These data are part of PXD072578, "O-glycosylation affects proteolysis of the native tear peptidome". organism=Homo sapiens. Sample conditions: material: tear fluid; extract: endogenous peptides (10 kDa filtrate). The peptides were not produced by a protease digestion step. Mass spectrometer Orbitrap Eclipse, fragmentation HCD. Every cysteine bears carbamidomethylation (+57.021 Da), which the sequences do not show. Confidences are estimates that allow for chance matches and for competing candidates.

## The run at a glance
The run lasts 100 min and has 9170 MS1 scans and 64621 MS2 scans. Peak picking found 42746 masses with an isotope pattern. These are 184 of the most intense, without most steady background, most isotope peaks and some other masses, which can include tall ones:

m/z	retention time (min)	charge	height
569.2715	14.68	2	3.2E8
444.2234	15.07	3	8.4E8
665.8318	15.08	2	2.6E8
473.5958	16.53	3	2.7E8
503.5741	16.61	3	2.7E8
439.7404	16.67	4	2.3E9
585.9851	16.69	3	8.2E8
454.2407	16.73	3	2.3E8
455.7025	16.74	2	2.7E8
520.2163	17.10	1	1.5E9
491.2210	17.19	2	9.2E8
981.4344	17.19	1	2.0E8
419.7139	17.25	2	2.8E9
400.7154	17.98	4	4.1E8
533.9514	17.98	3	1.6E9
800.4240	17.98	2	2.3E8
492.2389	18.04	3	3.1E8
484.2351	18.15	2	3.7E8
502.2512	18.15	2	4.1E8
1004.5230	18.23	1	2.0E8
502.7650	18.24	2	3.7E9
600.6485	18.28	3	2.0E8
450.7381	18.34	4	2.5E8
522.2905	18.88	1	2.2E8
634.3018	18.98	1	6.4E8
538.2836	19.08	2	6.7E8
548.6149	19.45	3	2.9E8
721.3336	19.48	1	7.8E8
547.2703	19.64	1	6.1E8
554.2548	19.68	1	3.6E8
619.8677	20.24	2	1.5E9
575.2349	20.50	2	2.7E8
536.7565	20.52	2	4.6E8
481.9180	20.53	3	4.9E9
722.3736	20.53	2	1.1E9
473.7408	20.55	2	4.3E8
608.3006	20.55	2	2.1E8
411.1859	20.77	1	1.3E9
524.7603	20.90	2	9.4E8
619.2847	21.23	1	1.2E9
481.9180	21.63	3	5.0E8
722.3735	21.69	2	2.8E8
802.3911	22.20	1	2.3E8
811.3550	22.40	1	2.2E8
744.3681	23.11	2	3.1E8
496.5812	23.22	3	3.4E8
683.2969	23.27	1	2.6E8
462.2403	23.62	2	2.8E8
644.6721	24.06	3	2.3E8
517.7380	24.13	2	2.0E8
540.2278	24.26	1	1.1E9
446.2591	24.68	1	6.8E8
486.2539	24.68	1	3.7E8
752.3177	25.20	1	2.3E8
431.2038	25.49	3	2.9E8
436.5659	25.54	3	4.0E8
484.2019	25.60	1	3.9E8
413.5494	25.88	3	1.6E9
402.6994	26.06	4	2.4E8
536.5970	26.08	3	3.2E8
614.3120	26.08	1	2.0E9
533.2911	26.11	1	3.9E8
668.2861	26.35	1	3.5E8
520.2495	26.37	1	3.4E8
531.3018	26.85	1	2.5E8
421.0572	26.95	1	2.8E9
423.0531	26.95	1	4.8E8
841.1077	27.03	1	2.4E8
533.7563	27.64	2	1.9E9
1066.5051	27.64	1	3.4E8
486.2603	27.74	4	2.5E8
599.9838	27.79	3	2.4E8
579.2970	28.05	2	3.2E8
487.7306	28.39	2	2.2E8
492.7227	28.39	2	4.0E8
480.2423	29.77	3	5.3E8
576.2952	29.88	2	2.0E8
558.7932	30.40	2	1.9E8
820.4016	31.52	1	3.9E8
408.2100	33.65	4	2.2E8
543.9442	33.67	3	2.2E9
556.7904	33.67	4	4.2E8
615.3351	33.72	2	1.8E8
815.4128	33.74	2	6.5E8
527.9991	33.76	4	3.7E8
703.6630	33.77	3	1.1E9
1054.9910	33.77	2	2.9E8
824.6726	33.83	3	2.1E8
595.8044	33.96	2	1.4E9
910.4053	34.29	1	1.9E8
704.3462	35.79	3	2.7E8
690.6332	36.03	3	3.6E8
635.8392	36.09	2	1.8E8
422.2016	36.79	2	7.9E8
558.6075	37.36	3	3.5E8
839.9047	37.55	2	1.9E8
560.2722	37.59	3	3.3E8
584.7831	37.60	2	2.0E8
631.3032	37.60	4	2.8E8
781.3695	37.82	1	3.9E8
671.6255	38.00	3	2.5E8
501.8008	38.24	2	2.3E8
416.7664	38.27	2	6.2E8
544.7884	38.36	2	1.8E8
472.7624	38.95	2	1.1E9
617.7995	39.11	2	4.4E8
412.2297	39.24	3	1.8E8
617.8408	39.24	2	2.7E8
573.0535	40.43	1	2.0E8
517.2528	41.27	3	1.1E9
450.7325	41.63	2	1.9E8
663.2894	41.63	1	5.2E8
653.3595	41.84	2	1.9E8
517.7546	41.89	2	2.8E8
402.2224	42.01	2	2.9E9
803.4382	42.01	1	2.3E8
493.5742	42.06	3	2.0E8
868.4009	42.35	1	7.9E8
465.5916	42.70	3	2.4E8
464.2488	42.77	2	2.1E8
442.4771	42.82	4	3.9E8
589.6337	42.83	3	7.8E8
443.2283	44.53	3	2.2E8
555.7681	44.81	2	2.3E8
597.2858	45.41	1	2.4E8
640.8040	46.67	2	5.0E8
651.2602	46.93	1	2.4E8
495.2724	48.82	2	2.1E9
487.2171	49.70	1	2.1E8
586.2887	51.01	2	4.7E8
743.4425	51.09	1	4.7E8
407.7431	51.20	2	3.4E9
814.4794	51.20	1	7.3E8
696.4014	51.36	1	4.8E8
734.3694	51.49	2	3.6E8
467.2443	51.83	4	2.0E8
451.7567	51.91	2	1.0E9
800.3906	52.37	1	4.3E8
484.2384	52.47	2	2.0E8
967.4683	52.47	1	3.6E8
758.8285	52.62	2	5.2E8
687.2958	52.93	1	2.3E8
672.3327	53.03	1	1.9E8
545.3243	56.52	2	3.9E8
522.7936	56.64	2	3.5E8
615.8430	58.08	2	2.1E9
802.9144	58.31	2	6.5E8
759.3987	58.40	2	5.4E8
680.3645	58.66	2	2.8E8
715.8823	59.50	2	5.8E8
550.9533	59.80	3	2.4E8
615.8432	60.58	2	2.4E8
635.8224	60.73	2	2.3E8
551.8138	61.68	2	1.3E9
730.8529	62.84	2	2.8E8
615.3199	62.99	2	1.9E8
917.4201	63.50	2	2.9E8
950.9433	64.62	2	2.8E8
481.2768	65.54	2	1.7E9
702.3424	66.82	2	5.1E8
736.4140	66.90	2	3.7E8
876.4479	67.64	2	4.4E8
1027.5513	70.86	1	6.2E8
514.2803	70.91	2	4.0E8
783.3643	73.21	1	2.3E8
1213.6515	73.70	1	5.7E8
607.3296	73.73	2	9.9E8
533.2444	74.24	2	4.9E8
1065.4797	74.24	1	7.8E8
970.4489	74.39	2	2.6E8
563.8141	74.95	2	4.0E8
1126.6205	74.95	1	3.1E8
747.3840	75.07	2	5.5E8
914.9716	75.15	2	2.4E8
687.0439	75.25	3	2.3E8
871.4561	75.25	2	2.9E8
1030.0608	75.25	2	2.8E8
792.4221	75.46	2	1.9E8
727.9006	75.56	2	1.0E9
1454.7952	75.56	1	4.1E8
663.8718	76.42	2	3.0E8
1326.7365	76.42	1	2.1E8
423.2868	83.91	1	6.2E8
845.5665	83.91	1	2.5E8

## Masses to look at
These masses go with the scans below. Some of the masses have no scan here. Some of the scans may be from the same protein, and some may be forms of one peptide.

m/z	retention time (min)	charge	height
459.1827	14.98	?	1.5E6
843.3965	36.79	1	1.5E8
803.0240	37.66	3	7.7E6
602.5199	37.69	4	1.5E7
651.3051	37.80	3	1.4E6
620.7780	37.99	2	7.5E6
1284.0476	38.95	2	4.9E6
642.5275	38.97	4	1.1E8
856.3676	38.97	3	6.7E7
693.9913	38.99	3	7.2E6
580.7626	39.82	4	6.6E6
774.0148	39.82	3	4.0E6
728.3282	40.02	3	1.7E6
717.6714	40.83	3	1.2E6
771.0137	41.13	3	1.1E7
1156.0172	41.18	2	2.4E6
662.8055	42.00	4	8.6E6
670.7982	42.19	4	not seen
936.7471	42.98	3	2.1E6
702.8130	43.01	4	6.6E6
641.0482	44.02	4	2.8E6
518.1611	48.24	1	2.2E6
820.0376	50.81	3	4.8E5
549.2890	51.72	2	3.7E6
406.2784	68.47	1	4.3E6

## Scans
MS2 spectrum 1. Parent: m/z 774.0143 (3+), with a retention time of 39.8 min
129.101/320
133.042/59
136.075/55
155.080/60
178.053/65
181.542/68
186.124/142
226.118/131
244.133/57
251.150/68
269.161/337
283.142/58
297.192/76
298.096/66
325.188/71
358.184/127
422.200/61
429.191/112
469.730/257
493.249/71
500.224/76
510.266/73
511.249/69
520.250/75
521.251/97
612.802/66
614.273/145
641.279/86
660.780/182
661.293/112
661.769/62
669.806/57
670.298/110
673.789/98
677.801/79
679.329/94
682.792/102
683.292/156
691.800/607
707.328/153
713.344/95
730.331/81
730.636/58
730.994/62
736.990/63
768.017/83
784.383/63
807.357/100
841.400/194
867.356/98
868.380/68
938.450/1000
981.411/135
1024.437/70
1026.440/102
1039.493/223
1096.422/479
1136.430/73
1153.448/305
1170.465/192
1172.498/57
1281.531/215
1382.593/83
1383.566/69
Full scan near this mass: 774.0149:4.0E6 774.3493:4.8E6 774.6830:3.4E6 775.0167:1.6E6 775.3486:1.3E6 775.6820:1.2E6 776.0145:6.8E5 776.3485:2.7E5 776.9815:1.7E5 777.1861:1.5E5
Possible identities:
#1 NSRYWCNDGKTPGAVNACHL (prob. 99%)
Protein: Lysozyme C (LYZ, P61626)
What each peak is: C(cam) immonium (133.042); Y immonium (136.075); int PG (155.080); int GK (186.124); int PGA (226.118); y(2)-H2O (251.150); y(2) (269.161); int CH (298.096); int PGAV (325.188); b(3) (358.184); y(3) (429.191); y(9)^2 (469.730); a(4) (493.249); y(4) (500.224); int PGAVNA (510.266); y(10)-H2O^2 (511.249); y(10)^2 (520.250); b(4) (521.251); y(12)^2 (612.802); y(5) (614.273); b(10)^2 (641.279); a(5) (679.329); b(11)-H2O^2 (682.792); b(11)-NH3^2 (683.292); b(11)^2 (691.800); b(5) (707.328); y(6) (713.344); p-H2O^3 (768.017); y(7) (784.383); y(15)^2 (807.357); y(8) (841.400); b(6) (867.356); y(9) (938.450); b(7) (981.411); b(18)^2 (1026.440); y(10) (1039.493); b(8) (1096.422); b(9)-NH3 (1136.430); b(9) (1153.448); b(10) (1281.531); b(11) (1382.593)

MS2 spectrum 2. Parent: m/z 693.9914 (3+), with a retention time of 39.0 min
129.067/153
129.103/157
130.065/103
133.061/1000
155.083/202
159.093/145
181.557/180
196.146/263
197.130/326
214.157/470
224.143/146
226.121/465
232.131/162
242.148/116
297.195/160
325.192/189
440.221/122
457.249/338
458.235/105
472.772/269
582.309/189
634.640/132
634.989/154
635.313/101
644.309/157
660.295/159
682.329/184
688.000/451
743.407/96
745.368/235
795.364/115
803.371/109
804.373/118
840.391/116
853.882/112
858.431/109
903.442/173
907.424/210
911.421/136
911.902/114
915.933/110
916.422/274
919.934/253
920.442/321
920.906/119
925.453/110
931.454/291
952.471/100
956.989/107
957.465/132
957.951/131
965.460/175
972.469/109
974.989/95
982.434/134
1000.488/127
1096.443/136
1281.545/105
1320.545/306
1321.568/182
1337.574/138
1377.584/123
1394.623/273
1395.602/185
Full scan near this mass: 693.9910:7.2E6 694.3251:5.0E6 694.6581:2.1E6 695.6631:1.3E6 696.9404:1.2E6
Possible identities:
#1 QINSRYWCNDGKTPGAVN (prob. 90%)
Protein: Lysozyme C (LYZ, P61626)
What each peak is: int GA (129.067); y(1) (133.061); int PG (155.083); W immonium (159.093); a(2) (214.157); b(2)-H2O (224.143); int PGA (226.121); y(2) (232.131); b(2) (242.148); y(5)-NH3 (440.221); y(5) (457.249); b(5)-NH3 (582.309); b(10)-H2O^2 (660.295); p-H2O^3 (688.000); y(8) (743.407); b(6)-NH3 (745.368); b(13)-H2O^2 (803.371); y(15)-H2O^2 (853.882); y(9) (858.431); b(16)-H2O^2 (915.933); b(16)-NH3^2 (916.422); y(16)^2 (919.934); y(16)^2+i (920.442); b(7)-NH3 (931.454); b(17)-H2O^2 (965.460); y(10) (972.469); b(10)-NH3 (1320.545); b(10) (1337.574); b(11)-NH3 (1377.584)

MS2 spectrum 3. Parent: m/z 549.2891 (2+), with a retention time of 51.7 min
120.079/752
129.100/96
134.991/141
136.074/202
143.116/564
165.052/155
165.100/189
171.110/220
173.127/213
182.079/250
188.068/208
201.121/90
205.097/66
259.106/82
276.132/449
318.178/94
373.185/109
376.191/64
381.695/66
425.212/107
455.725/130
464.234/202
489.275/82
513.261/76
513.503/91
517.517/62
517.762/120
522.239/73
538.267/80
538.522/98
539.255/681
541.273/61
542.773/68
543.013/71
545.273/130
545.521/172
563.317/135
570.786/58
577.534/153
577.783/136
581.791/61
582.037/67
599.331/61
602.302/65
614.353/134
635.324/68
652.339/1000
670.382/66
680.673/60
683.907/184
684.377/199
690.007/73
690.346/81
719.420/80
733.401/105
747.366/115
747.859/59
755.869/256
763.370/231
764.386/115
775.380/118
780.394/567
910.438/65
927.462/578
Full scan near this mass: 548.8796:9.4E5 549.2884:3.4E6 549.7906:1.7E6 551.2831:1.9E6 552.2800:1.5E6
Possible identities:
#1 GIFQINSRY (prob. 99%)
Protein: Lysozyme C (LYZ, P61626)
What each peak is: F immonium (120.079); Y immonium (136.074); a(2) (143.116); b(2) (171.110); y(1) (182.079); int FQ (276.132); b(3) (318.178); y(6)-H2O^2 (381.695); y(3) (425.212); y(7)-NH3^2 (455.725); y(7)^2 (464.234); y(4) (539.255); y(5) (652.339); y(6)-NH3 (763.370); y(6) (780.394); y(7)-NH3 (910.438); y(7) (927.462)

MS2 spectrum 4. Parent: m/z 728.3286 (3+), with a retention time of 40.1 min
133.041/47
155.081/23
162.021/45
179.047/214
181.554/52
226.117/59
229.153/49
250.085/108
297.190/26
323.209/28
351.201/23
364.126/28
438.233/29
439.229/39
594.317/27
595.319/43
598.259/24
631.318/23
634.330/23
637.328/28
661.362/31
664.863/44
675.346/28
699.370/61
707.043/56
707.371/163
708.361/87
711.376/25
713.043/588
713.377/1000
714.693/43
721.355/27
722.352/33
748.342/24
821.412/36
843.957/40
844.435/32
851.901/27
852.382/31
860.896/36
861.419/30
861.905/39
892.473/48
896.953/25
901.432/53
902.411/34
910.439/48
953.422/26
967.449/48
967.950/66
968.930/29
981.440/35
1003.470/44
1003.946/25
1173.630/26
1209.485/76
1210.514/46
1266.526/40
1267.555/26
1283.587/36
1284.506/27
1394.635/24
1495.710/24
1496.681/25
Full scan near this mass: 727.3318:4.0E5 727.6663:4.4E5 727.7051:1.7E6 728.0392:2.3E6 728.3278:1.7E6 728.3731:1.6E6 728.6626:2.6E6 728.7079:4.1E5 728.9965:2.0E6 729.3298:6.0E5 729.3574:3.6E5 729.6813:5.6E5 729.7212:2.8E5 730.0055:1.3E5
Possible identities:
#1 INSRYWCNDGKTPGAVNAC (prob. 90%)
Protein: Lysozyme C (LYZ, P61626)
What each peak is: C(cam) immonium (133.041); y(1) (179.047); y(2) (250.085); y(3) (364.126); b(5) (634.330); b(12)^2 (748.342); b(15)-H2O^2 (851.901); b(15)-NH3^2 (852.382); b(15)^2 (860.896); b(16)-H2O^2 (901.432); b(16)^2 (910.439); b(17)^2 (967.449); b(17)^2+i (967.950); b(10) (1266.526); b(11) (1394.635)

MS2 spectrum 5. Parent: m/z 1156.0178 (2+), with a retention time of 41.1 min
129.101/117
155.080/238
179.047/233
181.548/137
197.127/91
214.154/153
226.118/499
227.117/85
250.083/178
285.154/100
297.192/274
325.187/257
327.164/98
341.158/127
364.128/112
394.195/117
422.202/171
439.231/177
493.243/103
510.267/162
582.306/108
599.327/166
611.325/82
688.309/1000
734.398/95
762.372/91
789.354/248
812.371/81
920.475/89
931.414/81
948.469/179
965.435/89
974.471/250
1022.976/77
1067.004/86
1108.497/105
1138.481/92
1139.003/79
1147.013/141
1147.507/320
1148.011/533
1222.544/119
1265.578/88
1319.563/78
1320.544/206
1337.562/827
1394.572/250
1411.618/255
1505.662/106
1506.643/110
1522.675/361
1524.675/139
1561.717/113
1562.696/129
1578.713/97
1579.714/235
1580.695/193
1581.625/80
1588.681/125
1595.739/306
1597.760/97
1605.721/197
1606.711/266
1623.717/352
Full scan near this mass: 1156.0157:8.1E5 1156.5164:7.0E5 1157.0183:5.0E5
Against scan 4, the neutral mass is about 128.06 Da heavier. The peaks in common include that scan's y(1), y(2) and y(3). Moved by the same mass, divided by the ion's charge: scan 4's b(10) to 1394.572 (b(11) here), b(11) to 1522.675 (b(12) here), b(12)^2 to 812.371 (b(13)^2 here).
Possible identities:
#1 QINSRYWCNDGKTPGAVNAC (prob. 99%)
Protein: Lysozyme C (LYZ, P61626)
What each peak is: int PG (155.080); y(1) (179.047); a(2) (214.154); int PGA (226.118); y(2) (250.083); int AVN (285.154); int PGAV (325.187); int TPGA (327.164); y(3) (364.128); int PGAVN (439.231); int PGAVNA (510.267); b(5)-NH3 (582.306); b(5) (599.327); y(7) (688.309); y(8) (789.354); b(13)^2 (812.371); a(7) (920.475); b(7) (948.469); y(10) (974.471); b(18)-NH3^2 (1022.976); b(19)^2 (1067.004); b(8) (1108.497); p-H2O^2 (1147.013); p-NH3^2 (1147.507); p-NH3^2+i (1148.011); b(9) (1222.544); b(10)-H2O (1319.563); b(10)-NH3 (1320.544); b(10) (1337.562); b(11) (1394.572); b(12)-NH3 (1505.662); b(12) (1522.675); a(13) (1595.739); b(13)-H2O (1605.721); b(13)-NH3 (1606.711); b(13) (1623.717)

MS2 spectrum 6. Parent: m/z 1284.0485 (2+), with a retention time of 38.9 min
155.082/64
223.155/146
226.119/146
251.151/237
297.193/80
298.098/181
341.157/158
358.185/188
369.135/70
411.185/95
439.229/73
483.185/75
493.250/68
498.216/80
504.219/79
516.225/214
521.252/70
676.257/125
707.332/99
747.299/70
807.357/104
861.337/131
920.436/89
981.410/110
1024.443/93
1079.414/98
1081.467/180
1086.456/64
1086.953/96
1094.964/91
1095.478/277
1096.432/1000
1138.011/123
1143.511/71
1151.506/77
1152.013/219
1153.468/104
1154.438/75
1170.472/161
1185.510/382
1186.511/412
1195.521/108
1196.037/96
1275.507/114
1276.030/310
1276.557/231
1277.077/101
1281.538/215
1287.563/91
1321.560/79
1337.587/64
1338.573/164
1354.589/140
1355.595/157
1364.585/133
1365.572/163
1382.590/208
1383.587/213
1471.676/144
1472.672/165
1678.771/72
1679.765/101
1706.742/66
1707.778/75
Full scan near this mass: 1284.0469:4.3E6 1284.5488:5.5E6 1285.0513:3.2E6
Against scan 1, the neutral mass is about 247.06 Da heavier. Shared peaks include that scan's b(3), b(4), b(5), b(7), b(8), b(9), b(10) and b(11). Moved by the same mass: that scan's y(2) to 516.225 (y(4) here), y(3) to 676.257 (y(5) here), y(4) to 747.299 (y(6) here), y(5) to 861.337 (y(7) here), y(9) to 1185.510 (y(11) here).
Possible identities:
#1 NSRYWCNDGKTPGAVNACHLSC (prob. 99%)
Protein: Lysozyme C (LYZ, P61626)
What each peak is: int PG (155.082); int HL-CO (223.155); int PGA (226.119); int HL (251.151); int CH (298.098); b(3)-NH3 (341.157); b(3) (358.185); int ACH (369.135); int CHL (411.185); int PGAVN (439.229); a(4) (493.250); y(4)-H2O (498.216); b(4)-NH3 (504.219); y(4) (516.225); b(4) (521.252); y(5) (676.257); b(5) (707.332); y(6) (747.299); y(7) (861.337); b(7) (981.410); b(8)-NH3 (1079.414); b(19)-NH3^2 (1086.456); b(19)-NH3^2+i (1086.953); b(19)^2 (1094.964); b(8) (1096.432); b(20)^2 (1151.506); b(9) (1153.468); y(11) (1185.510); b(21)-NH3^2 (1186.511); b(10) (1281.538); b(11)-H2O (1364.585); b(11)-NH3 (1365.572); b(11) (1382.590); b(11)+i (1383.587); y(14) (1471.676); y(14)+i (1472.672); b(15) (1706.742)

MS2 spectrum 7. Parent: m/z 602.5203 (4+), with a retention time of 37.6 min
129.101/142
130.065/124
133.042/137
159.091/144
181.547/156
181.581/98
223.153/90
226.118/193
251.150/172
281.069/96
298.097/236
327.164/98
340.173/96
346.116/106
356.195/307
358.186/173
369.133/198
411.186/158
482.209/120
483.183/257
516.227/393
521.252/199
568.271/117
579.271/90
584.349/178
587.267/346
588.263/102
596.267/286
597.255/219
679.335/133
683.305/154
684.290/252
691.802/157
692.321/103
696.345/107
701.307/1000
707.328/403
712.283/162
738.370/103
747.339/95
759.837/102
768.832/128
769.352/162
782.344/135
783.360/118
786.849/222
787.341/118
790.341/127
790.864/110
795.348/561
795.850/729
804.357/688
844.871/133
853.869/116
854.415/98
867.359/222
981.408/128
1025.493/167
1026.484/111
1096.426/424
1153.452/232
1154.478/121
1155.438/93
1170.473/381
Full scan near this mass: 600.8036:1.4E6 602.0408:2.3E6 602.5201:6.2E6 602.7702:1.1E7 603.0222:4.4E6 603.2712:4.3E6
Against scan 1, this peptide measures about 87.03 Da heavier. Shared peaks include scan 1's b(3), b(4), b(5), b(6), b(7), b(8), b(9) and b(11)^2. Moved by the same mass: that scan's y(2) to 356.195 (y(3) here), y(3) to 516.227 (y(4) here), y(4) to 587.267 (y(5) here), y(5) to 701.307 (y(6) here), y(9) to 1025.493 (y(10) here).
Possible identities:
#1 NSRYWCNDGKTPGAVNACHLS (prob. 99%)
Protein: Lysozyme C (LYZ, P61626)
What each peak is: C(cam) immonium (133.042); W immonium (159.091); int PGA (226.118); int HL (251.150); int CH (298.097); b(3)-H2O (340.173); y(3) (356.195); b(3) (358.186); int ACH (369.133); int CHL (411.186); int NACH (483.183); y(4) (516.227); b(4) (521.252); y(5) (587.267); a(5) (679.335); y(6)-H2O (683.305); y(6)-NH3 (684.290); b(11)^2 (691.802); y(6) (701.307); b(5) (707.328); b(13)-H2O^2 (759.837); b(13)^2 (768.832); y(7)-NH3 (783.360); b(14)-H2O^2 (795.348); b(14)-NH3^2 (795.850); b(14)^2 (804.357); b(6) (867.359); b(7) (981.408); y(10) (1025.493); b(8) (1096.426); b(9) (1153.452)

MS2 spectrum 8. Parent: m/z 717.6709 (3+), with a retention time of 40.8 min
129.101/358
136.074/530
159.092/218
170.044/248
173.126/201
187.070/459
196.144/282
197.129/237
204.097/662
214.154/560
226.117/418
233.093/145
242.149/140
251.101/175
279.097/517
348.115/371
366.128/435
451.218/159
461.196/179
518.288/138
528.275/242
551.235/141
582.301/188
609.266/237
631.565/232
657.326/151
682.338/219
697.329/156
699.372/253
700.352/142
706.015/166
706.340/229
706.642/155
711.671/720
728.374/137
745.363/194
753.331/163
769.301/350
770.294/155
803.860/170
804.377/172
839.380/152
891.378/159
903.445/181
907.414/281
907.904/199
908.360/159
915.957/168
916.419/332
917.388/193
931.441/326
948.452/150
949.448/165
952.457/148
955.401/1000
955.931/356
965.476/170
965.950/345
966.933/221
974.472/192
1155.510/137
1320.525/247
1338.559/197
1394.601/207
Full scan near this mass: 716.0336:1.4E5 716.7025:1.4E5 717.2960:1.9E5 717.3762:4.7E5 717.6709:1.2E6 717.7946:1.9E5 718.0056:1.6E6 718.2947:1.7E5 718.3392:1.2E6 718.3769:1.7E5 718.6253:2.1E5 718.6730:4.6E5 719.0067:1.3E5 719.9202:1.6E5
Against scan 2, the neutral mass is about 71.04 Da heavier. Recurring here: that scan's b(2). Shifted by that mass: scan 2's y(1) to 204.097 (y(2) here), y(5) to 528.275 (y(6) here).
Possible identities:
#1 QINSRYWCNDGKTPGAVNA (prob. 90%)
Protein: Lysozyme C (LYZ, P61626)
What each peak is: Y immonium (136.074); W immonium (159.092); y(2)-NH3 (187.070); y(2) (204.097); a(2) (214.154); int PGA (226.117); b(2) (242.149); y(6) (528.275); b(5)-NH3 (582.301); p-H2O^3 (711.671); b(6)-NH3 (745.363); b(12)-NH3^2 (753.331); b(13)-NH3^2 (803.860); b(16)-NH3^2 (916.419); b(7)-NH3 (931.441); b(7) (948.452); b(7)+i (949.448); b(17)-NH3^2 (965.950); b(17)^2 (974.472); b(10)-NH3 (1320.525); b(11) (1394.601)

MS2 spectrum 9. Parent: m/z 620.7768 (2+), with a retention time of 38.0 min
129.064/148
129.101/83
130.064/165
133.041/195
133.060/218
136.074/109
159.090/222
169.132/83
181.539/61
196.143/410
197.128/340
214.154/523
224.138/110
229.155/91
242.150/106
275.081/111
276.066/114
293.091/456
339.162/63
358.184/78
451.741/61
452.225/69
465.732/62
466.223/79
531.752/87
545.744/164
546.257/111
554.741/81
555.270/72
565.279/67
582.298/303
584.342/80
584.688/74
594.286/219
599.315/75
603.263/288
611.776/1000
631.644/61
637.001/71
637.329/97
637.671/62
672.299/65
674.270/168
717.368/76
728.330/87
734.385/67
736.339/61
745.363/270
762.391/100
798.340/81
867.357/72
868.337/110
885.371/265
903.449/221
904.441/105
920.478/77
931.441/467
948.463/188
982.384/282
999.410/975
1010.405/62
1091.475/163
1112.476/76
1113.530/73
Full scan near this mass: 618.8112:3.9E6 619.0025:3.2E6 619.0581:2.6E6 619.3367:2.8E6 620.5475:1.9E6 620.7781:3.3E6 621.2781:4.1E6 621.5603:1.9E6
Possible identities:
#1 QINSRYWCN (prob. 99%)
Protein: Lysozyme C (LYZ, P61626)
What each peak is: C(cam) immonium (133.041); y(1) (133.060); Y immonium (136.074); W immonium (159.090); a(2) (214.154); b(2)-H2O (224.138); b(2) (242.150); y(2)-H2O (275.081); y(2)-NH3 (276.066); y(2) (293.091); b(3)-NH3 (339.162); int NSR (358.184); b(7)-H2O^2 (465.732); b(7)-NH3^2 (466.223); b(8)-H2O^2 (545.744); b(5)-NH3 (582.298); b(5) (599.315); p-H2O^2 (611.776); b(6)-NH3 (745.363); b(6) (762.391); y(5) (798.340); y(6)-H2O (867.357); y(6)-NH3 (868.337); y(6) (885.371); a(7) (920.478); b(7)-NH3 (931.441); b(7) (948.463); y(7)-NH3 (982.384); y(7) (999.410); b(8)-NH3 (1091.475); y(8) (1112.476)

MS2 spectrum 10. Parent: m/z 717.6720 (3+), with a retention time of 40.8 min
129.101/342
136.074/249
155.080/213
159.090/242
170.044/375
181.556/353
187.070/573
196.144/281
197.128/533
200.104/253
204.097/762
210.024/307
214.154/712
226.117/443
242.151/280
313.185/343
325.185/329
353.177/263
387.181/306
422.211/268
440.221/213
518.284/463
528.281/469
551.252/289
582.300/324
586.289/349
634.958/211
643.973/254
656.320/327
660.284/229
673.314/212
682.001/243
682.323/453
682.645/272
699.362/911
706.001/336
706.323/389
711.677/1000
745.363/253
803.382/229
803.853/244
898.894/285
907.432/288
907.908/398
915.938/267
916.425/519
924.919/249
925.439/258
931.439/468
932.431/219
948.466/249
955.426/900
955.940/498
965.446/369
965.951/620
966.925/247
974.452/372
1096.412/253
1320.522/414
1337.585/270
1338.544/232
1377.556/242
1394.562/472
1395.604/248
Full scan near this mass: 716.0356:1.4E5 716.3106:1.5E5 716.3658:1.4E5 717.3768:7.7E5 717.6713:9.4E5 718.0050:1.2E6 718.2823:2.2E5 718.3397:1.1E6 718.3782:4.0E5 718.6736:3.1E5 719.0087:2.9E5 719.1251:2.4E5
The same precursor as scan 8 and at about the same time. Shared peaks include scan 8's b(2), b(7), b(17)^2, y(2) and y(6).
Possible identities:
#1 QINSRYWCNDGKTPGAVNA (prob. 90%)
Protein: Lysozyme C (LYZ, P61626)
What each peak is: Y immonium (136.074); int PG (155.080); W immonium (159.090); y(2)-NH3 (187.070); y(2) (204.097); a(2) (214.154); int PGA (226.117); b(2) (242.151); int PGAV (325.185); y(6) (528.281); b(5)-NH3 (582.300); b(10)-H2O^2 (660.284); p-H2O^3 (711.677); b(6)-NH3 (745.363); b(13)-NH3^2 (803.853); b(16)-H2O^2 (915.938); b(16)-NH3^2 (916.425); b(16)^2 (924.919); b(7)-NH3 (931.439); b(7) (948.466); y(17)^2 (955.426); b(17)-H2O^2 (965.446); b(17)-NH3^2 (965.951); b(17)^2 (974.452); b(10)-NH3 (1320.522); b(10) (1337.585); b(11)-NH3 (1377.556)

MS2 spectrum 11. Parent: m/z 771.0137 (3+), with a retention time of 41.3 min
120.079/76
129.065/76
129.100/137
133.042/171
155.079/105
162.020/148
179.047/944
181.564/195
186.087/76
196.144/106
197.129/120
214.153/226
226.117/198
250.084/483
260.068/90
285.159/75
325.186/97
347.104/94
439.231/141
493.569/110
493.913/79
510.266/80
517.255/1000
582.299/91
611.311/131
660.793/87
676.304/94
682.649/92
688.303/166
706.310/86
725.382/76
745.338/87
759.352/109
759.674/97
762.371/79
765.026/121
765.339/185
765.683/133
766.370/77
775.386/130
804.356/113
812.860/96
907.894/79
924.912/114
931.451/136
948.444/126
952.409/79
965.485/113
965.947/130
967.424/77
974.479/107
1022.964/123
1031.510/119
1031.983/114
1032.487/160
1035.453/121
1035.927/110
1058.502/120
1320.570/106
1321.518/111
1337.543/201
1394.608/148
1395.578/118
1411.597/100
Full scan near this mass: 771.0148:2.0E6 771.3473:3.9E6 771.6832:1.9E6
Same neutral mass as scan 5, at another charge and at about the same time. Recurring here: scan 5's b(10), y(1), y(2), y(7) and y(10).
Possible identities:
#1 QINSRYWCNDGKTPGAVNAC (prob. 90%)
Protein: Lysozyme C (LYZ, P61626)
What each peak is: C(cam) immonium (133.042); y(1) (179.047); a(2) (214.153); int PGA (226.117); y(2) (250.084); int PGAV (325.186); y(3)-NH3 (347.104); int PGAVN (439.231); int PGAVNA (510.266); b(5)-NH3 (582.299); y(7) (688.303); b(6) (762.371); p-H2O^3 (765.026); p-NH3^3 (765.339); b(16)^2 (924.912); b(7)-NH3 (931.451); b(17)-NH3^2 (965.947); y(10) (974.479); b(18)-NH3^2 (1022.964); y(18)^2 (1035.453); b(19)-NH3^2 (1058.502); b(10) (1337.543); b(11) (1394.608)

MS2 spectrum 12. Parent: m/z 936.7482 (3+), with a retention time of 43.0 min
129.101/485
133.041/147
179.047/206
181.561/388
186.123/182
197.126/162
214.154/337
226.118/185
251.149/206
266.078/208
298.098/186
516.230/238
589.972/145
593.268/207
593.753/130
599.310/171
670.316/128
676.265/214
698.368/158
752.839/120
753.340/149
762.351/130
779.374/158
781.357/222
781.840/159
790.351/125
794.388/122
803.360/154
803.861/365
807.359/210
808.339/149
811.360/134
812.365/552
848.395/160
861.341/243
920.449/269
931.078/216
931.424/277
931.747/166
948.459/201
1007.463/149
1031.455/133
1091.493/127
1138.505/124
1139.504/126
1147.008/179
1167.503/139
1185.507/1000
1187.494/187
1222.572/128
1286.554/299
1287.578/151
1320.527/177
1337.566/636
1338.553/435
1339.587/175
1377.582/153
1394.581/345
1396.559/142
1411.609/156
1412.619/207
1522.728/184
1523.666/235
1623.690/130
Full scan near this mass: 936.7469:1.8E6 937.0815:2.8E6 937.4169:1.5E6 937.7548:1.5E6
Compared with scan 6, the neutral mass is about 241.14 Da heavier. The peaks in common include that scan's y(4), y(5), y(7) and y(11). Moved by the same mass: scan 6's b(5) to 948.459 (b(7) here), b(8) to 1337.566 (b(10) here), b(9) to 1394.581 (b(11) here).
Possible identities:
#1 QINSRYWCNDGKTPGAVNACHLSC (prob. 90%)
Protein: Lysozyme C (LYZ, P61626)
What each peak is: C(cam) immonium (133.041); y(1) (179.047); int GK (186.123); a(2) (214.154); int PGA (226.118); int HL (251.149); y(2) (266.078); y(4) (516.230); y(11)^2 (593.268); y(5) (676.265); b(12)-H2O^2 (752.839); b(12)-NH3^2 (753.340); b(13)-H2O^2 (803.360); b(13)-NH3^2 (803.861); b(13)^2 (812.365); y(7) (861.341); p-NH3^3 (931.078); b(7)-NH3 (931.424); b(7) (948.459); y(9) (1031.455); b(8)-NH3 (1091.493); b(20)-NH3^2 (1138.505); b(20)^2 (1147.008); y(11)-H2O (1167.503); y(11) (1185.507); y(12) (1286.554); b(10)-NH3 (1320.527); b(10) (1337.566); b(11)-NH3 (1377.582); b(11) (1394.581)

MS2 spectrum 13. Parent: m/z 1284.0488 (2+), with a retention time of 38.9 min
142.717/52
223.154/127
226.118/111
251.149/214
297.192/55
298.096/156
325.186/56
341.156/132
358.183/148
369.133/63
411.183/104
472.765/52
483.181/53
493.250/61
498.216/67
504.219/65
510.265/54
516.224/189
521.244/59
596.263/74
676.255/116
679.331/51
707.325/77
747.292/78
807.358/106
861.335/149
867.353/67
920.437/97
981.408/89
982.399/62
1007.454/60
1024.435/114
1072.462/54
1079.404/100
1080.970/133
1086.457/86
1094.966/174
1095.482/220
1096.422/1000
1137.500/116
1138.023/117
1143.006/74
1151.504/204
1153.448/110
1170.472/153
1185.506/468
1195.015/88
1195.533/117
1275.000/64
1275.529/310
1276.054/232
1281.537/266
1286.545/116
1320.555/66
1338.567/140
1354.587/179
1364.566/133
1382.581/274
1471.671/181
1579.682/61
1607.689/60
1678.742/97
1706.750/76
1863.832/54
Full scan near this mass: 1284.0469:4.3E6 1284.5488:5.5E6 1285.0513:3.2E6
The same precursor as scan 6 and at about the same time. Shared peaks include that scan's b(19)^2, b(20)^2, y(4), y(5), y(6), y(7), y(11) and y(14).
Possible identities:
#1 NSRYWCNDGKTPGAVNACHLSC (prob. 99%)
Protein: Lysozyme C (LYZ, P61626)
What each peak is: int HL-CO (223.154); int PGA (226.118); int HL (251.149); int CH (298.096); int PGAV (325.186); b(3)-NH3 (341.156); b(3) (358.183); int ACH (369.133); a(4) (493.250); y(4)-H2O (498.216); b(4)-NH3 (504.219); int PGAVNA (510.265); y(4) (516.224); b(4) (521.244); y(5) (676.255); a(5) (679.331); b(5) (707.325); y(6) (747.292); y(7) (861.335); b(6) (867.353); b(7) (981.408); b(8)-NH3 (1079.404); b(19)-NH3^2 (1086.457); b(19)^2 (1094.966); b(8) (1096.422); b(20)-NH3^2 (1143.006); b(20)^2 (1151.504); b(9) (1153.448); y(11) (1185.506); b(21)^2 (1195.015); p-NH3^2 (1275.529); b(10) (1281.537); y(12) (1286.545); a(11) (1354.587); b(11)-H2O (1364.566); b(11) (1382.581); y(14) (1471.671); b(14) (1607.689); b(15) (1706.750)

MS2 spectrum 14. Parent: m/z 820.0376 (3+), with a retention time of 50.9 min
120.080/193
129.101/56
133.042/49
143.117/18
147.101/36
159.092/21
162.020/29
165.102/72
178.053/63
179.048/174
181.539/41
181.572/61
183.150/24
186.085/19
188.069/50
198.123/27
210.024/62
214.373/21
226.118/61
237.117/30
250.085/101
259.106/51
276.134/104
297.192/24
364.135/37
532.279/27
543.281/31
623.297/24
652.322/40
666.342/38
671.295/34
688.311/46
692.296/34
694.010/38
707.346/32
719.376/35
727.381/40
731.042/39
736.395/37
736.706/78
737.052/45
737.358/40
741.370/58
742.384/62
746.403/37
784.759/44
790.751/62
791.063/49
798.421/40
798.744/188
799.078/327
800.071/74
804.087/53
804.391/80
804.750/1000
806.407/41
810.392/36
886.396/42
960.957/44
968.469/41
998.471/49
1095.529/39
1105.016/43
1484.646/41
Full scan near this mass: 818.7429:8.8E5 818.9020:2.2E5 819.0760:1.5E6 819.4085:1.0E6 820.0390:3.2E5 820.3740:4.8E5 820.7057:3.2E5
Against scan 5, this peptide measures about 147.07 Da heavier. Shared peaks include scan 5's y(1), y(2), y(3) and y(7). Shifted by that mass: that scan's b(5) to 746.403 (b(6) here), b(7) to 1095.529 (b(8) here), b(10) to 1484.646 (b(11) here).
Possible identities:
#1 FQINSRYWCNDGKTPGAVNAC (prob. 90%)
Protein: Lysozyme C (LYZ, P61626)
What each peak is: F immonium (120.080); C(cam) immonium (133.042); W immonium (159.092); y(1) (179.048); int PGA (226.118); y(2) (250.085); b(2)-NH3 (259.106); b(2) (276.134); y(3) (364.135); y(7) (688.311); b(6) (746.403); b(17)^2 (998.471); b(8) (1095.529); b(19)^2 (1105.016); b(11) (1484.646)

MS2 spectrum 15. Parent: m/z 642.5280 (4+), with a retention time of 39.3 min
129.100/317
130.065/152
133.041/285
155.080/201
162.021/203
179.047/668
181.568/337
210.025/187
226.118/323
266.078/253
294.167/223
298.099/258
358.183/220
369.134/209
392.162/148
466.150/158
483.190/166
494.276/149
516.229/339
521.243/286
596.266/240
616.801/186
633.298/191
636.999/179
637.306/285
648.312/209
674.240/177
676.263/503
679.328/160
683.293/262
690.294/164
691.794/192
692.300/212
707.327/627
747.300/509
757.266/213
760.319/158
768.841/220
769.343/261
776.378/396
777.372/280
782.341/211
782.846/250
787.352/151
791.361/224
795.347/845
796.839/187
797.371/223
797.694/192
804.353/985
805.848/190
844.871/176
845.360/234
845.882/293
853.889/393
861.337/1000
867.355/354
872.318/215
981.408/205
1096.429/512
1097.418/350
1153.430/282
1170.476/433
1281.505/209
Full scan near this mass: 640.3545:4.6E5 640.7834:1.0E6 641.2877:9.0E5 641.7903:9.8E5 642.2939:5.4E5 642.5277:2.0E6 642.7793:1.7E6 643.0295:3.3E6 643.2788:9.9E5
The same neutral mass as scan 13, in a different charge state and at about the same time. Recurring here: that scan's b(6), b(7), b(8), b(9), y(4), y(5), y(6) and y(7).
Possible identities:
#1 NSRYWCNDGKTPGAVNACHLSC (prob. 99%)
Protein: Lysozyme C (LYZ, P61626)
What each peak is: C(cam) immonium (133.041); int PG (155.080); y(1) (179.047); int PGA (226.118); y(2) (266.078); int CH (298.099); b(3) (358.183); int ACH (369.134); y(4) (516.229); b(4) (521.243); y(5) (676.263); a(5) (679.328); b(11)-NH3^2 (683.293); b(5)-NH3 (690.294); b(11)^2 (691.794); b(11)^2+i (692.300); b(5) (707.327); y(6) (747.300); b(13)-NH3^2 (760.319); b(13)^2 (768.841); b(13)^2+i (769.343); b(14)-H2O^2 (795.347); b(14)^2 (804.353); b(15)-H2O^2 (844.871); b(15)-NH3^2 (845.360); b(15)^2 (853.889); y(7) (861.337); b(6) (867.355); b(7) (981.408); b(8) (1096.429); b(9) (1153.430)

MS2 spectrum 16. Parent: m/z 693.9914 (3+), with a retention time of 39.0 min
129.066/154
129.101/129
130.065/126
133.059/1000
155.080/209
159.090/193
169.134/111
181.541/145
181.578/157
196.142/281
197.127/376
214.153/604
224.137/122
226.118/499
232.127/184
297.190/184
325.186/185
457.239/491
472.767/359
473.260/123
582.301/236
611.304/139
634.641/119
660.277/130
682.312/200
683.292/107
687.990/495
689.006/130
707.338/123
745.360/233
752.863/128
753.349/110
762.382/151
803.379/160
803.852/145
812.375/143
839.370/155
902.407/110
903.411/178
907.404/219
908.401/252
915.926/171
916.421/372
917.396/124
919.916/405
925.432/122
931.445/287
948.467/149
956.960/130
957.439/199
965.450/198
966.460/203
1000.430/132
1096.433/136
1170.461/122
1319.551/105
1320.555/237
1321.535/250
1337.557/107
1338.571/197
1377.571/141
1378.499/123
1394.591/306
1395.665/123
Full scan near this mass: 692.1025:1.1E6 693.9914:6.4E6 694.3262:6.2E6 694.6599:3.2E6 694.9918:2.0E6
The same precursor as scan 2 and at about the same time. Recurring here: that scan's b(10), y(1), y(2), y(5) and y(16)^2.
Possible identities:
#1 QINSRYWCNDGKTPGAVN (prob. 90%)
Protein: Lysozyme C (LYZ, P61626)
What each peak is: int GA (129.066); y(1) (133.059); int PG (155.080); W immonium (159.090); a(2) (214.153); b(2)-H2O (224.137); int PGA (226.118); y(2) (232.127); int PGAV (325.186); y(5) (457.239); b(5)-NH3 (582.301); b(10)-H2O^2 (660.277); p-H2O^3 (687.990); b(6)-NH3 (745.360); b(6) (762.382); b(13)-H2O^2 (803.379); b(13)-NH3^2 (803.852); b(13)^2 (812.375); b(16)-H2O^2 (915.926); b(16)-NH3^2 (916.421); y(16)^2 (919.916); b(7)-NH3 (931.445); b(7) (948.467); b(17)-H2O^2 (965.450); b(10)-H2O (1319.551); b(10)-NH3 (1320.555); b(10) (1337.557); b(11)-NH3 (1377.571); b(11) (1394.591)

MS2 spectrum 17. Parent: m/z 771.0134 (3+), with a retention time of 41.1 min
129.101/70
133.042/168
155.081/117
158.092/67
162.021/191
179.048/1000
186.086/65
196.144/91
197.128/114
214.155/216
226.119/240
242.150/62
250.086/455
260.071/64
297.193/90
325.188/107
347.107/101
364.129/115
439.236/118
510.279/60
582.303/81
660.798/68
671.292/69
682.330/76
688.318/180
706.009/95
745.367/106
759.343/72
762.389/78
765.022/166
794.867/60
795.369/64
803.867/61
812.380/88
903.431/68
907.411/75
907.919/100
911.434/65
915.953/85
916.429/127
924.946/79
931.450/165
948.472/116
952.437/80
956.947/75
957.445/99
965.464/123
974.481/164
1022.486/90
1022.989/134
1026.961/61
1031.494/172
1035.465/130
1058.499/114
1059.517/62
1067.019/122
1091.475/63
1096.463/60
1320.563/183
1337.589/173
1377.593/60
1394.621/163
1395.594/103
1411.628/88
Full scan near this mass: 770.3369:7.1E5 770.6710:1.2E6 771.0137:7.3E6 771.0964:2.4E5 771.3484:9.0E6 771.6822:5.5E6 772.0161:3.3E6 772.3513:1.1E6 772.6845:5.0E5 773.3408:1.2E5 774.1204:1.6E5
The same precursor as scan 11 and at about the same time. Recurring here: scan 11's b(6), b(11), y(1), y(2), y(7), y(10) and y(18)^2.
Possible identities:
#1 QINSRYWCNDGKTPGAVNAC (prob. 90%)
Protein: Lysozyme C (LYZ, P61626)
What each peak is: y(1) (179.048); a(2) (214.155); int PGA (226.119); b(2) (242.150); y(2) (250.086); int PGAV (325.188); y(3)-NH3 (347.107); y(3) (364.129); int PGAVN (439.236); b(5)-NH3 (582.303); y(7)-NH3 (671.292); y(7) (688.318); b(6)-NH3 (745.367); b(6) (762.389); p-H2O^3 (765.022); b(13)-NH3^2 (803.867); b(13)^2 (812.380); b(16)-NH3^2 (916.429); b(16)^2 (924.946); b(7)-NH3 (931.450); b(7) (948.472); y(10)-NH3 (957.445); b(17)-H2O^2 (965.464); y(10) (974.481); b(18)-H2O^2 (1022.486); b(18)-NH3^2 (1022.989); y(18)-NH3^2 (1026.961); b(18)^2 (1031.494); y(18)^2 (1035.465); b(19)-NH3^2 (1058.499); b(19)^2 (1067.019); b(8)-NH3 (1091.475); b(10)-NH3 (1320.563); b(10) (1337.589); b(11)-NH3 (1377.593); b(11) (1394.621)

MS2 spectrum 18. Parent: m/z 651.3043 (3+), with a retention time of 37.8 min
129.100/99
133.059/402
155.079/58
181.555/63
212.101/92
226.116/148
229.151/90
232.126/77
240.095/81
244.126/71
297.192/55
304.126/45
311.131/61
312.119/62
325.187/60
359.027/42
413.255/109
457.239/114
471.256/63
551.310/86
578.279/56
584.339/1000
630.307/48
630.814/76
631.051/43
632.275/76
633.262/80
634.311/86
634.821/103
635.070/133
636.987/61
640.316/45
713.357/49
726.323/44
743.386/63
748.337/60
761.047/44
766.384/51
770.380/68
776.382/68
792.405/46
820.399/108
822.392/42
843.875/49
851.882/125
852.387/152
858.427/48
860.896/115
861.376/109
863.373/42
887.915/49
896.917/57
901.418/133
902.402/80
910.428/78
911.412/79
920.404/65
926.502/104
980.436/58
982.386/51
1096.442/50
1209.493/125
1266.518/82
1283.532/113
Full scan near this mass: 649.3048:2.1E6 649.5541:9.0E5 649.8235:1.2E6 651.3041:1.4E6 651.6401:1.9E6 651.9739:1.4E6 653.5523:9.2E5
Compared with scan 2, this peptide measures about 128.06 Da lighter. The peaks in common include scan 2's y(1), y(2), y(5) and y(9). Moved by the same mass: scan 2's b(10) to 1209.493 (b(9) here).
Possible identities:
#1 INSRYWCNDGKTPGAVN (prob. 99%)
Protein: Lysozyme C (LYZ, P61626)
What each peak is: y(1) (133.059); int PGA (226.116); y(2) (232.126); int PGAV (325.187); y(5) (457.239); b(4) (471.256); y(8) (743.386); b(12)^2 (748.337); a(6) (792.405); b(6) (820.399); b(15)-H2O^2 (851.882); b(15)-NH3^2 (852.387); y(9) (858.427); b(15)^2 (860.896); b(16)-H2O^2 (901.418); b(16)^2 (910.428); y(16)-NH3^2 (911.412); b(7) (980.436); b(9) (1209.493); b(10) (1266.518)

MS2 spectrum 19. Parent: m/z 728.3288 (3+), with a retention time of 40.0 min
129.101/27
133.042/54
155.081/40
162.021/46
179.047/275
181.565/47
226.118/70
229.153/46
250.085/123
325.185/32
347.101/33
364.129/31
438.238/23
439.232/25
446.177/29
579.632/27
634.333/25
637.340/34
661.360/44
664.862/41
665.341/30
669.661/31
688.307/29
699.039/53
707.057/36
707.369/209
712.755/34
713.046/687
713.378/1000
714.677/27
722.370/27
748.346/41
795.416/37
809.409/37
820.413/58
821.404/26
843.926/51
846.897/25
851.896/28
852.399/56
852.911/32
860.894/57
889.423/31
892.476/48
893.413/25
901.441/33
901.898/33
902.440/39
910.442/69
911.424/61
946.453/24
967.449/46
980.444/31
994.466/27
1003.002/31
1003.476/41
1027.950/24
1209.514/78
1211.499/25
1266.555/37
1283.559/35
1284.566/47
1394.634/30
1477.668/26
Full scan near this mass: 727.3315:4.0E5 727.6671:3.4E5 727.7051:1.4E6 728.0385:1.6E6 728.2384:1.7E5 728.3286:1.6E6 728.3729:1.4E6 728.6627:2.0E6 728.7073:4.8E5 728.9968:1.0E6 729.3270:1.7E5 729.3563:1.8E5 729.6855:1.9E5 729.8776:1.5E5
The same precursor as scan 4 and at about the same time. Recurring here: that scan's b(11), b(12)^2, b(15)^2, b(16)^2, b(17)^2, y(1), y(2) and y(3).
Possible identities:
#1 INSRYWCNDGKTPGAVNAC (prob. 99%)
Protein: Lysozyme C (LYZ, P61626)
What each peak is: C(cam) immonium (133.042); y(1) (179.047); int PGA (226.118); y(2) (250.085); y(3)-NH3 (347.101); y(3) (364.129); int PGAVN (439.232); y(4)-NH3 (446.177); b(5) (634.333); y(7) (688.307); b(12)^2 (748.346); b(6) (820.413); b(15)-H2O^2 (851.896); b(15)-NH3^2 (852.399); b(15)^2 (860.894); b(16)-H2O^2 (901.441); b(16)^2 (910.442); b(17)^2 (967.449); b(7) (980.444); b(18)-NH3^2 (994.466); b(9) (1209.514); b(10) (1266.555); b(11) (1394.634); b(12)-H2O (1477.668)

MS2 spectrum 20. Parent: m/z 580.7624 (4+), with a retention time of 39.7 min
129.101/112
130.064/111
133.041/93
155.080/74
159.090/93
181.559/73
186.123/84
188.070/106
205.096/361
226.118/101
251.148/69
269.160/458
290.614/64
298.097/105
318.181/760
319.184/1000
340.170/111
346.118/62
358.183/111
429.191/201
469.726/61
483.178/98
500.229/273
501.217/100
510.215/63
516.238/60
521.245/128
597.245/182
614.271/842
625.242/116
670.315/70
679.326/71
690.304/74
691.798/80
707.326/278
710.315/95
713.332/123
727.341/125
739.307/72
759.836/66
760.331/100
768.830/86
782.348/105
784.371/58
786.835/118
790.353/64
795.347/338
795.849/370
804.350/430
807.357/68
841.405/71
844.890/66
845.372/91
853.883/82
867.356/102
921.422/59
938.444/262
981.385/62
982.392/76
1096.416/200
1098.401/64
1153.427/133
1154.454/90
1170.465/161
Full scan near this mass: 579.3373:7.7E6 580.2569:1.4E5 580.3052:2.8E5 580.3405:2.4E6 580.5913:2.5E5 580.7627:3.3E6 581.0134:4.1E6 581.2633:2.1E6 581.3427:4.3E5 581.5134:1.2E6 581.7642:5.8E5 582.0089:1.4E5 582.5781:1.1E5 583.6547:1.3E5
The same neutral mass as scan 1, in a different charge state and at about the same time. Shared peaks include scan 1's y(4), y(5), y(6), y(7), y(8), y(9), y(9)^2 and y(15)^2.
Possible identities:
#1 NSRYWCNDGKTPGAVNACHL (prob. 99%)
Protein: Lysozyme C (LYZ, P61626)
What each peak is: C(cam) immonium (133.041); int PG (155.080); W immonium (159.090); int GK (186.123); int PGA (226.118); y(2)-H2O (251.148); y(2) (269.160); int CH (298.097); b(3)-H2O (340.170); int NAC (346.118); b(3) (358.183); y(3) (429.191); y(9)^2 (469.726); int NACH (483.178); y(4) (500.229); b(4) (521.245); y(5)-NH3 (597.245); y(5) (614.271); y(13)^2 (670.315); a(5) (679.326); b(5)-NH3 (690.304); b(11)^2 (691.798); b(5) (707.326); y(6) (713.332); y(14)^2 (727.341); b(13)-H2O^2 (759.836); b(13)-NH3^2 (760.331); b(13)^2 (768.830); y(7) (784.371); b(14)-H2O^2 (795.347); b(14)-NH3^2 (795.849); b(14)^2 (804.350); y(15)^2 (807.357); y(8) (841.405); b(15)-H2O^2 (844.890); b(15)-NH3^2 (845.372); b(15)^2 (853.883); b(6) (867.356); y(9)-NH3 (921.422); y(9) (938.444); b(7) (981.385); b(7)+i (982.392); b(8) (1096.416); b(9) (1153.427)

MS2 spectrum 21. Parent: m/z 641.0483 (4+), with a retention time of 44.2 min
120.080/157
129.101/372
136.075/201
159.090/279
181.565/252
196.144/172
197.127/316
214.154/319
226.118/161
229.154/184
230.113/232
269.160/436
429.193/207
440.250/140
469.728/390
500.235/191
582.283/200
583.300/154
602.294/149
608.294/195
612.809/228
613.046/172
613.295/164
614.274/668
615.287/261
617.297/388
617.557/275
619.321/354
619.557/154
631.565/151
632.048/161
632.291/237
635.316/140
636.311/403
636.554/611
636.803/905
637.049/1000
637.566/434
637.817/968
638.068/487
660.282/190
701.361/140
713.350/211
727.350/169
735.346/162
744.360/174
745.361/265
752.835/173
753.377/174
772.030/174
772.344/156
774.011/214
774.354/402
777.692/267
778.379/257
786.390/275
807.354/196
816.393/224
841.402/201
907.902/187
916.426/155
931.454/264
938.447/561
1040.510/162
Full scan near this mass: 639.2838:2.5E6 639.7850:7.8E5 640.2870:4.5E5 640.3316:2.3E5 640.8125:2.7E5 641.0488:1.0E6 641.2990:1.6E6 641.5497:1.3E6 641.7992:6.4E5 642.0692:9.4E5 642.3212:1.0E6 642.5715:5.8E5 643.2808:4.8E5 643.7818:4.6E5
Compared with scan 1, this peptide measures about 241.14 Da heavier. Shared peaks include that scan's y(4), y(5), y(6), y(8), y(9), y(9)^2, y(12)^2 and y(15)^2.
Possible identities:
#1 QINSRYWCNDGKTPGAVNACHL (prob. 99%)
Protein: Lysozyme C (LYZ, P61626)
What each peak is: Y immonium (136.075); W immonium (159.090); a(2) (214.154); int PGA (226.118); y(2) (269.160); y(3) (429.193); y(9)^2 (469.728); y(4) (500.235); y(12)^2 (612.809); y(5) (614.274); p-H2O^4 (636.554); p-NH3^4 (636.803); p-NH3^4+i (637.049); b(10)-H2O^2 (660.282); y(6) (713.350); y(14)^2 (727.350); b(6)-NH3 (745.361); b(12)-H2O^2 (752.835); y(20)^3 (774.011); y(15)^2 (807.354); y(8) (841.402); b(16)-NH3^2 (916.426); b(7)-NH3 (931.454); y(9) (938.447)

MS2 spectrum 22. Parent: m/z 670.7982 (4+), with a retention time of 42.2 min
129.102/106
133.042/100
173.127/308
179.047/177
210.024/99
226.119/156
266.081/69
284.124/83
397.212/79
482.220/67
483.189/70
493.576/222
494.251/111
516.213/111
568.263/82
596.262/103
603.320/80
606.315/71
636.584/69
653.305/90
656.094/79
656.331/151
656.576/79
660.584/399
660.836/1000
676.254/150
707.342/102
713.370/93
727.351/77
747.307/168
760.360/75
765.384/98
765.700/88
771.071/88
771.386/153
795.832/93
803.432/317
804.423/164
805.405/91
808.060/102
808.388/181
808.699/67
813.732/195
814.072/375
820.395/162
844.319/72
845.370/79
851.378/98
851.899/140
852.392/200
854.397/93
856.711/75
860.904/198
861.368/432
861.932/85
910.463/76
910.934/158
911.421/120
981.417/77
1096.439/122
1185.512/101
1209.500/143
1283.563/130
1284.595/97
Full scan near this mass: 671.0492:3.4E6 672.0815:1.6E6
Relative to scan 13, this peptide measures about 113.08 Da heavier. Shared peaks include scan 13's y(5) and y(11). Shifted by that mass: scan 13's b(5) to 820.395 (b(6) here), b(8) to 1209.500 (b(9) here).
Possible identities:
#1 INSRYWCNDGKTPGAVNACHLSC (prob. 90%)
Protein: Lysozyme C (LYZ, P61626)
What each peak is: C(cam) immonium (133.042); y(1) (179.047); y(2) (266.081); b(9)-H2O^2 (596.262); y(5) (676.254); y(14)-H2O^2 (727.351); b(6) (820.395); y(7)-NH3 (844.319); b(15)-H2O^2 (851.899); b(15)-NH3^2 (852.392); b(15)^2 (860.904); y(19)-H2O^2 (1096.439); y(11) (1185.512); b(9) (1209.500)

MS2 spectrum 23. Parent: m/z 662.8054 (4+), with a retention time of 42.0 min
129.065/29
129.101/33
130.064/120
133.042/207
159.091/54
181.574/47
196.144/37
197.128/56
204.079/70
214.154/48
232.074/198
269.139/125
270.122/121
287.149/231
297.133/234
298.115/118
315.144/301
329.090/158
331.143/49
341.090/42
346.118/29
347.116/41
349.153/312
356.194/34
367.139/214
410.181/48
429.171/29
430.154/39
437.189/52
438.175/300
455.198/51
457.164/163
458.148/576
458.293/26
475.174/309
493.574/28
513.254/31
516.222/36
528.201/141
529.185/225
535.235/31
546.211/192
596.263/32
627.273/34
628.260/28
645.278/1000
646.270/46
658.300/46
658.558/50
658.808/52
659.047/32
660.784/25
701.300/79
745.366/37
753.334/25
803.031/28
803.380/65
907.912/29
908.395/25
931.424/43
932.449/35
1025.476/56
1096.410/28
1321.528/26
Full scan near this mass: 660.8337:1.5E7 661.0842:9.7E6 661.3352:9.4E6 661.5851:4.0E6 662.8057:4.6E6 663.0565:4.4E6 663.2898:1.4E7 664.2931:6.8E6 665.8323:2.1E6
Relative to scan 21, the neutral mass is about 87.03 Da heavier. Shifted by that mass, divided by the ion's charge: scan 21's y(3) to 516.222 (y(4) here), y(5) to 701.300 (y(6) here), y(9) to 1025.476 (y(10) here), y(9)^2 to 513.254 (y(10)^2 here), y(20)^3 to 803.031 (y(21)^3 here).
Possible identities:
#1 QINSRYWCNDGKTPGAVNACHLS (prob. 60%)
Protein: Lysozyme C (LYZ, P61626), if the peptide is right
What each peak is: C(cam) immonium (133.042); W immonium (159.091); a(2) (214.154); b(3) (356.194); y(10)^2 (513.254); y(4) (516.222); p-H2O^4 (658.300); p-NH3^4 (658.558); p-NH3^4+i (658.808); b(10)-NH3^2 (660.784); y(6) (701.300); b(6)-NH3 (745.366); b(12)-NH3^2 (753.334); y(21)^3 (803.031); b(13)-H2O^2 (803.380); b(7)-NH3 (931.424); y(10) (1025.476)

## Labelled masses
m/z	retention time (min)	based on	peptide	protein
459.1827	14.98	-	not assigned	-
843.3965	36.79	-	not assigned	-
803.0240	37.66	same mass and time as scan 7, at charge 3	NSRYWCNDGKTPGAVNACHLS	LYZ
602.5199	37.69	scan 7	NSRYWCNDGKTPGAVNACHLS	LYZ
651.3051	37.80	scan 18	INSRYWCNDGKTPGAVN	LYZ
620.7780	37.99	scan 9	QINSRYWCN	LYZ
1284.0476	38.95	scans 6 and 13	NSRYWCNDGKTPGAVNACHLSC	LYZ
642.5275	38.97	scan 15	NSRYWCNDGKTPGAVNACHLSC	LYZ
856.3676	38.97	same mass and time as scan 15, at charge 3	NSRYWCNDGKTPGAVNACHLSC	LYZ
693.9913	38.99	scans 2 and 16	QINSRYWCNDGKTPGAVN	LYZ
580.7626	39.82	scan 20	NSRYWCNDGKTPGAVNACHL	LYZ
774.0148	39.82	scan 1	NSRYWCNDGKTPGAVNACHL	LYZ
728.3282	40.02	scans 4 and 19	INSRYWCNDGKTPGAVNAC	LYZ
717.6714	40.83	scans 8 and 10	QINSRYWCNDGKTPGAVNA	LYZ
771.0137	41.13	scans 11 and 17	QINSRYWCNDGKTPGAVNAC	LYZ
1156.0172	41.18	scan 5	QINSRYWCNDGKTPGAVNAC	LYZ
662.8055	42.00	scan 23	QINSRYWCNDGKTPGAVNACHLS (uncertain)	LYZ, if the peptide is right
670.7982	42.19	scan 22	INSRYWCNDGKTPGAVNACHLSC	LYZ
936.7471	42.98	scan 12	QINSRYWCNDGKTPGAVNACHLSC	LYZ
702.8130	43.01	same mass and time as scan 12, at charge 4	QINSRYWCNDGKTPGAVNACHLSC	LYZ
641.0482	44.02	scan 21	QINSRYWCNDGKTPGAVNACHL	LYZ
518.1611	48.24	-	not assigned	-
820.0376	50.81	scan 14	FQINSRYWCNDGKTPGAVNAC	LYZ
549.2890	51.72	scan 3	GIFQINSRY	LYZ
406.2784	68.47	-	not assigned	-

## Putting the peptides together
- Scans 1, 2, 3, 4, 5, 6, 7, 8, 9, 10, 11, 12, 13, 14, 15, 16, 17, 18, 19, 20, 21 and 22: 14 peptides of Lysozyme C (LYZ, P61626). These scans cover residues 73-99 of its 148 residues. Scan 23 may belong here too.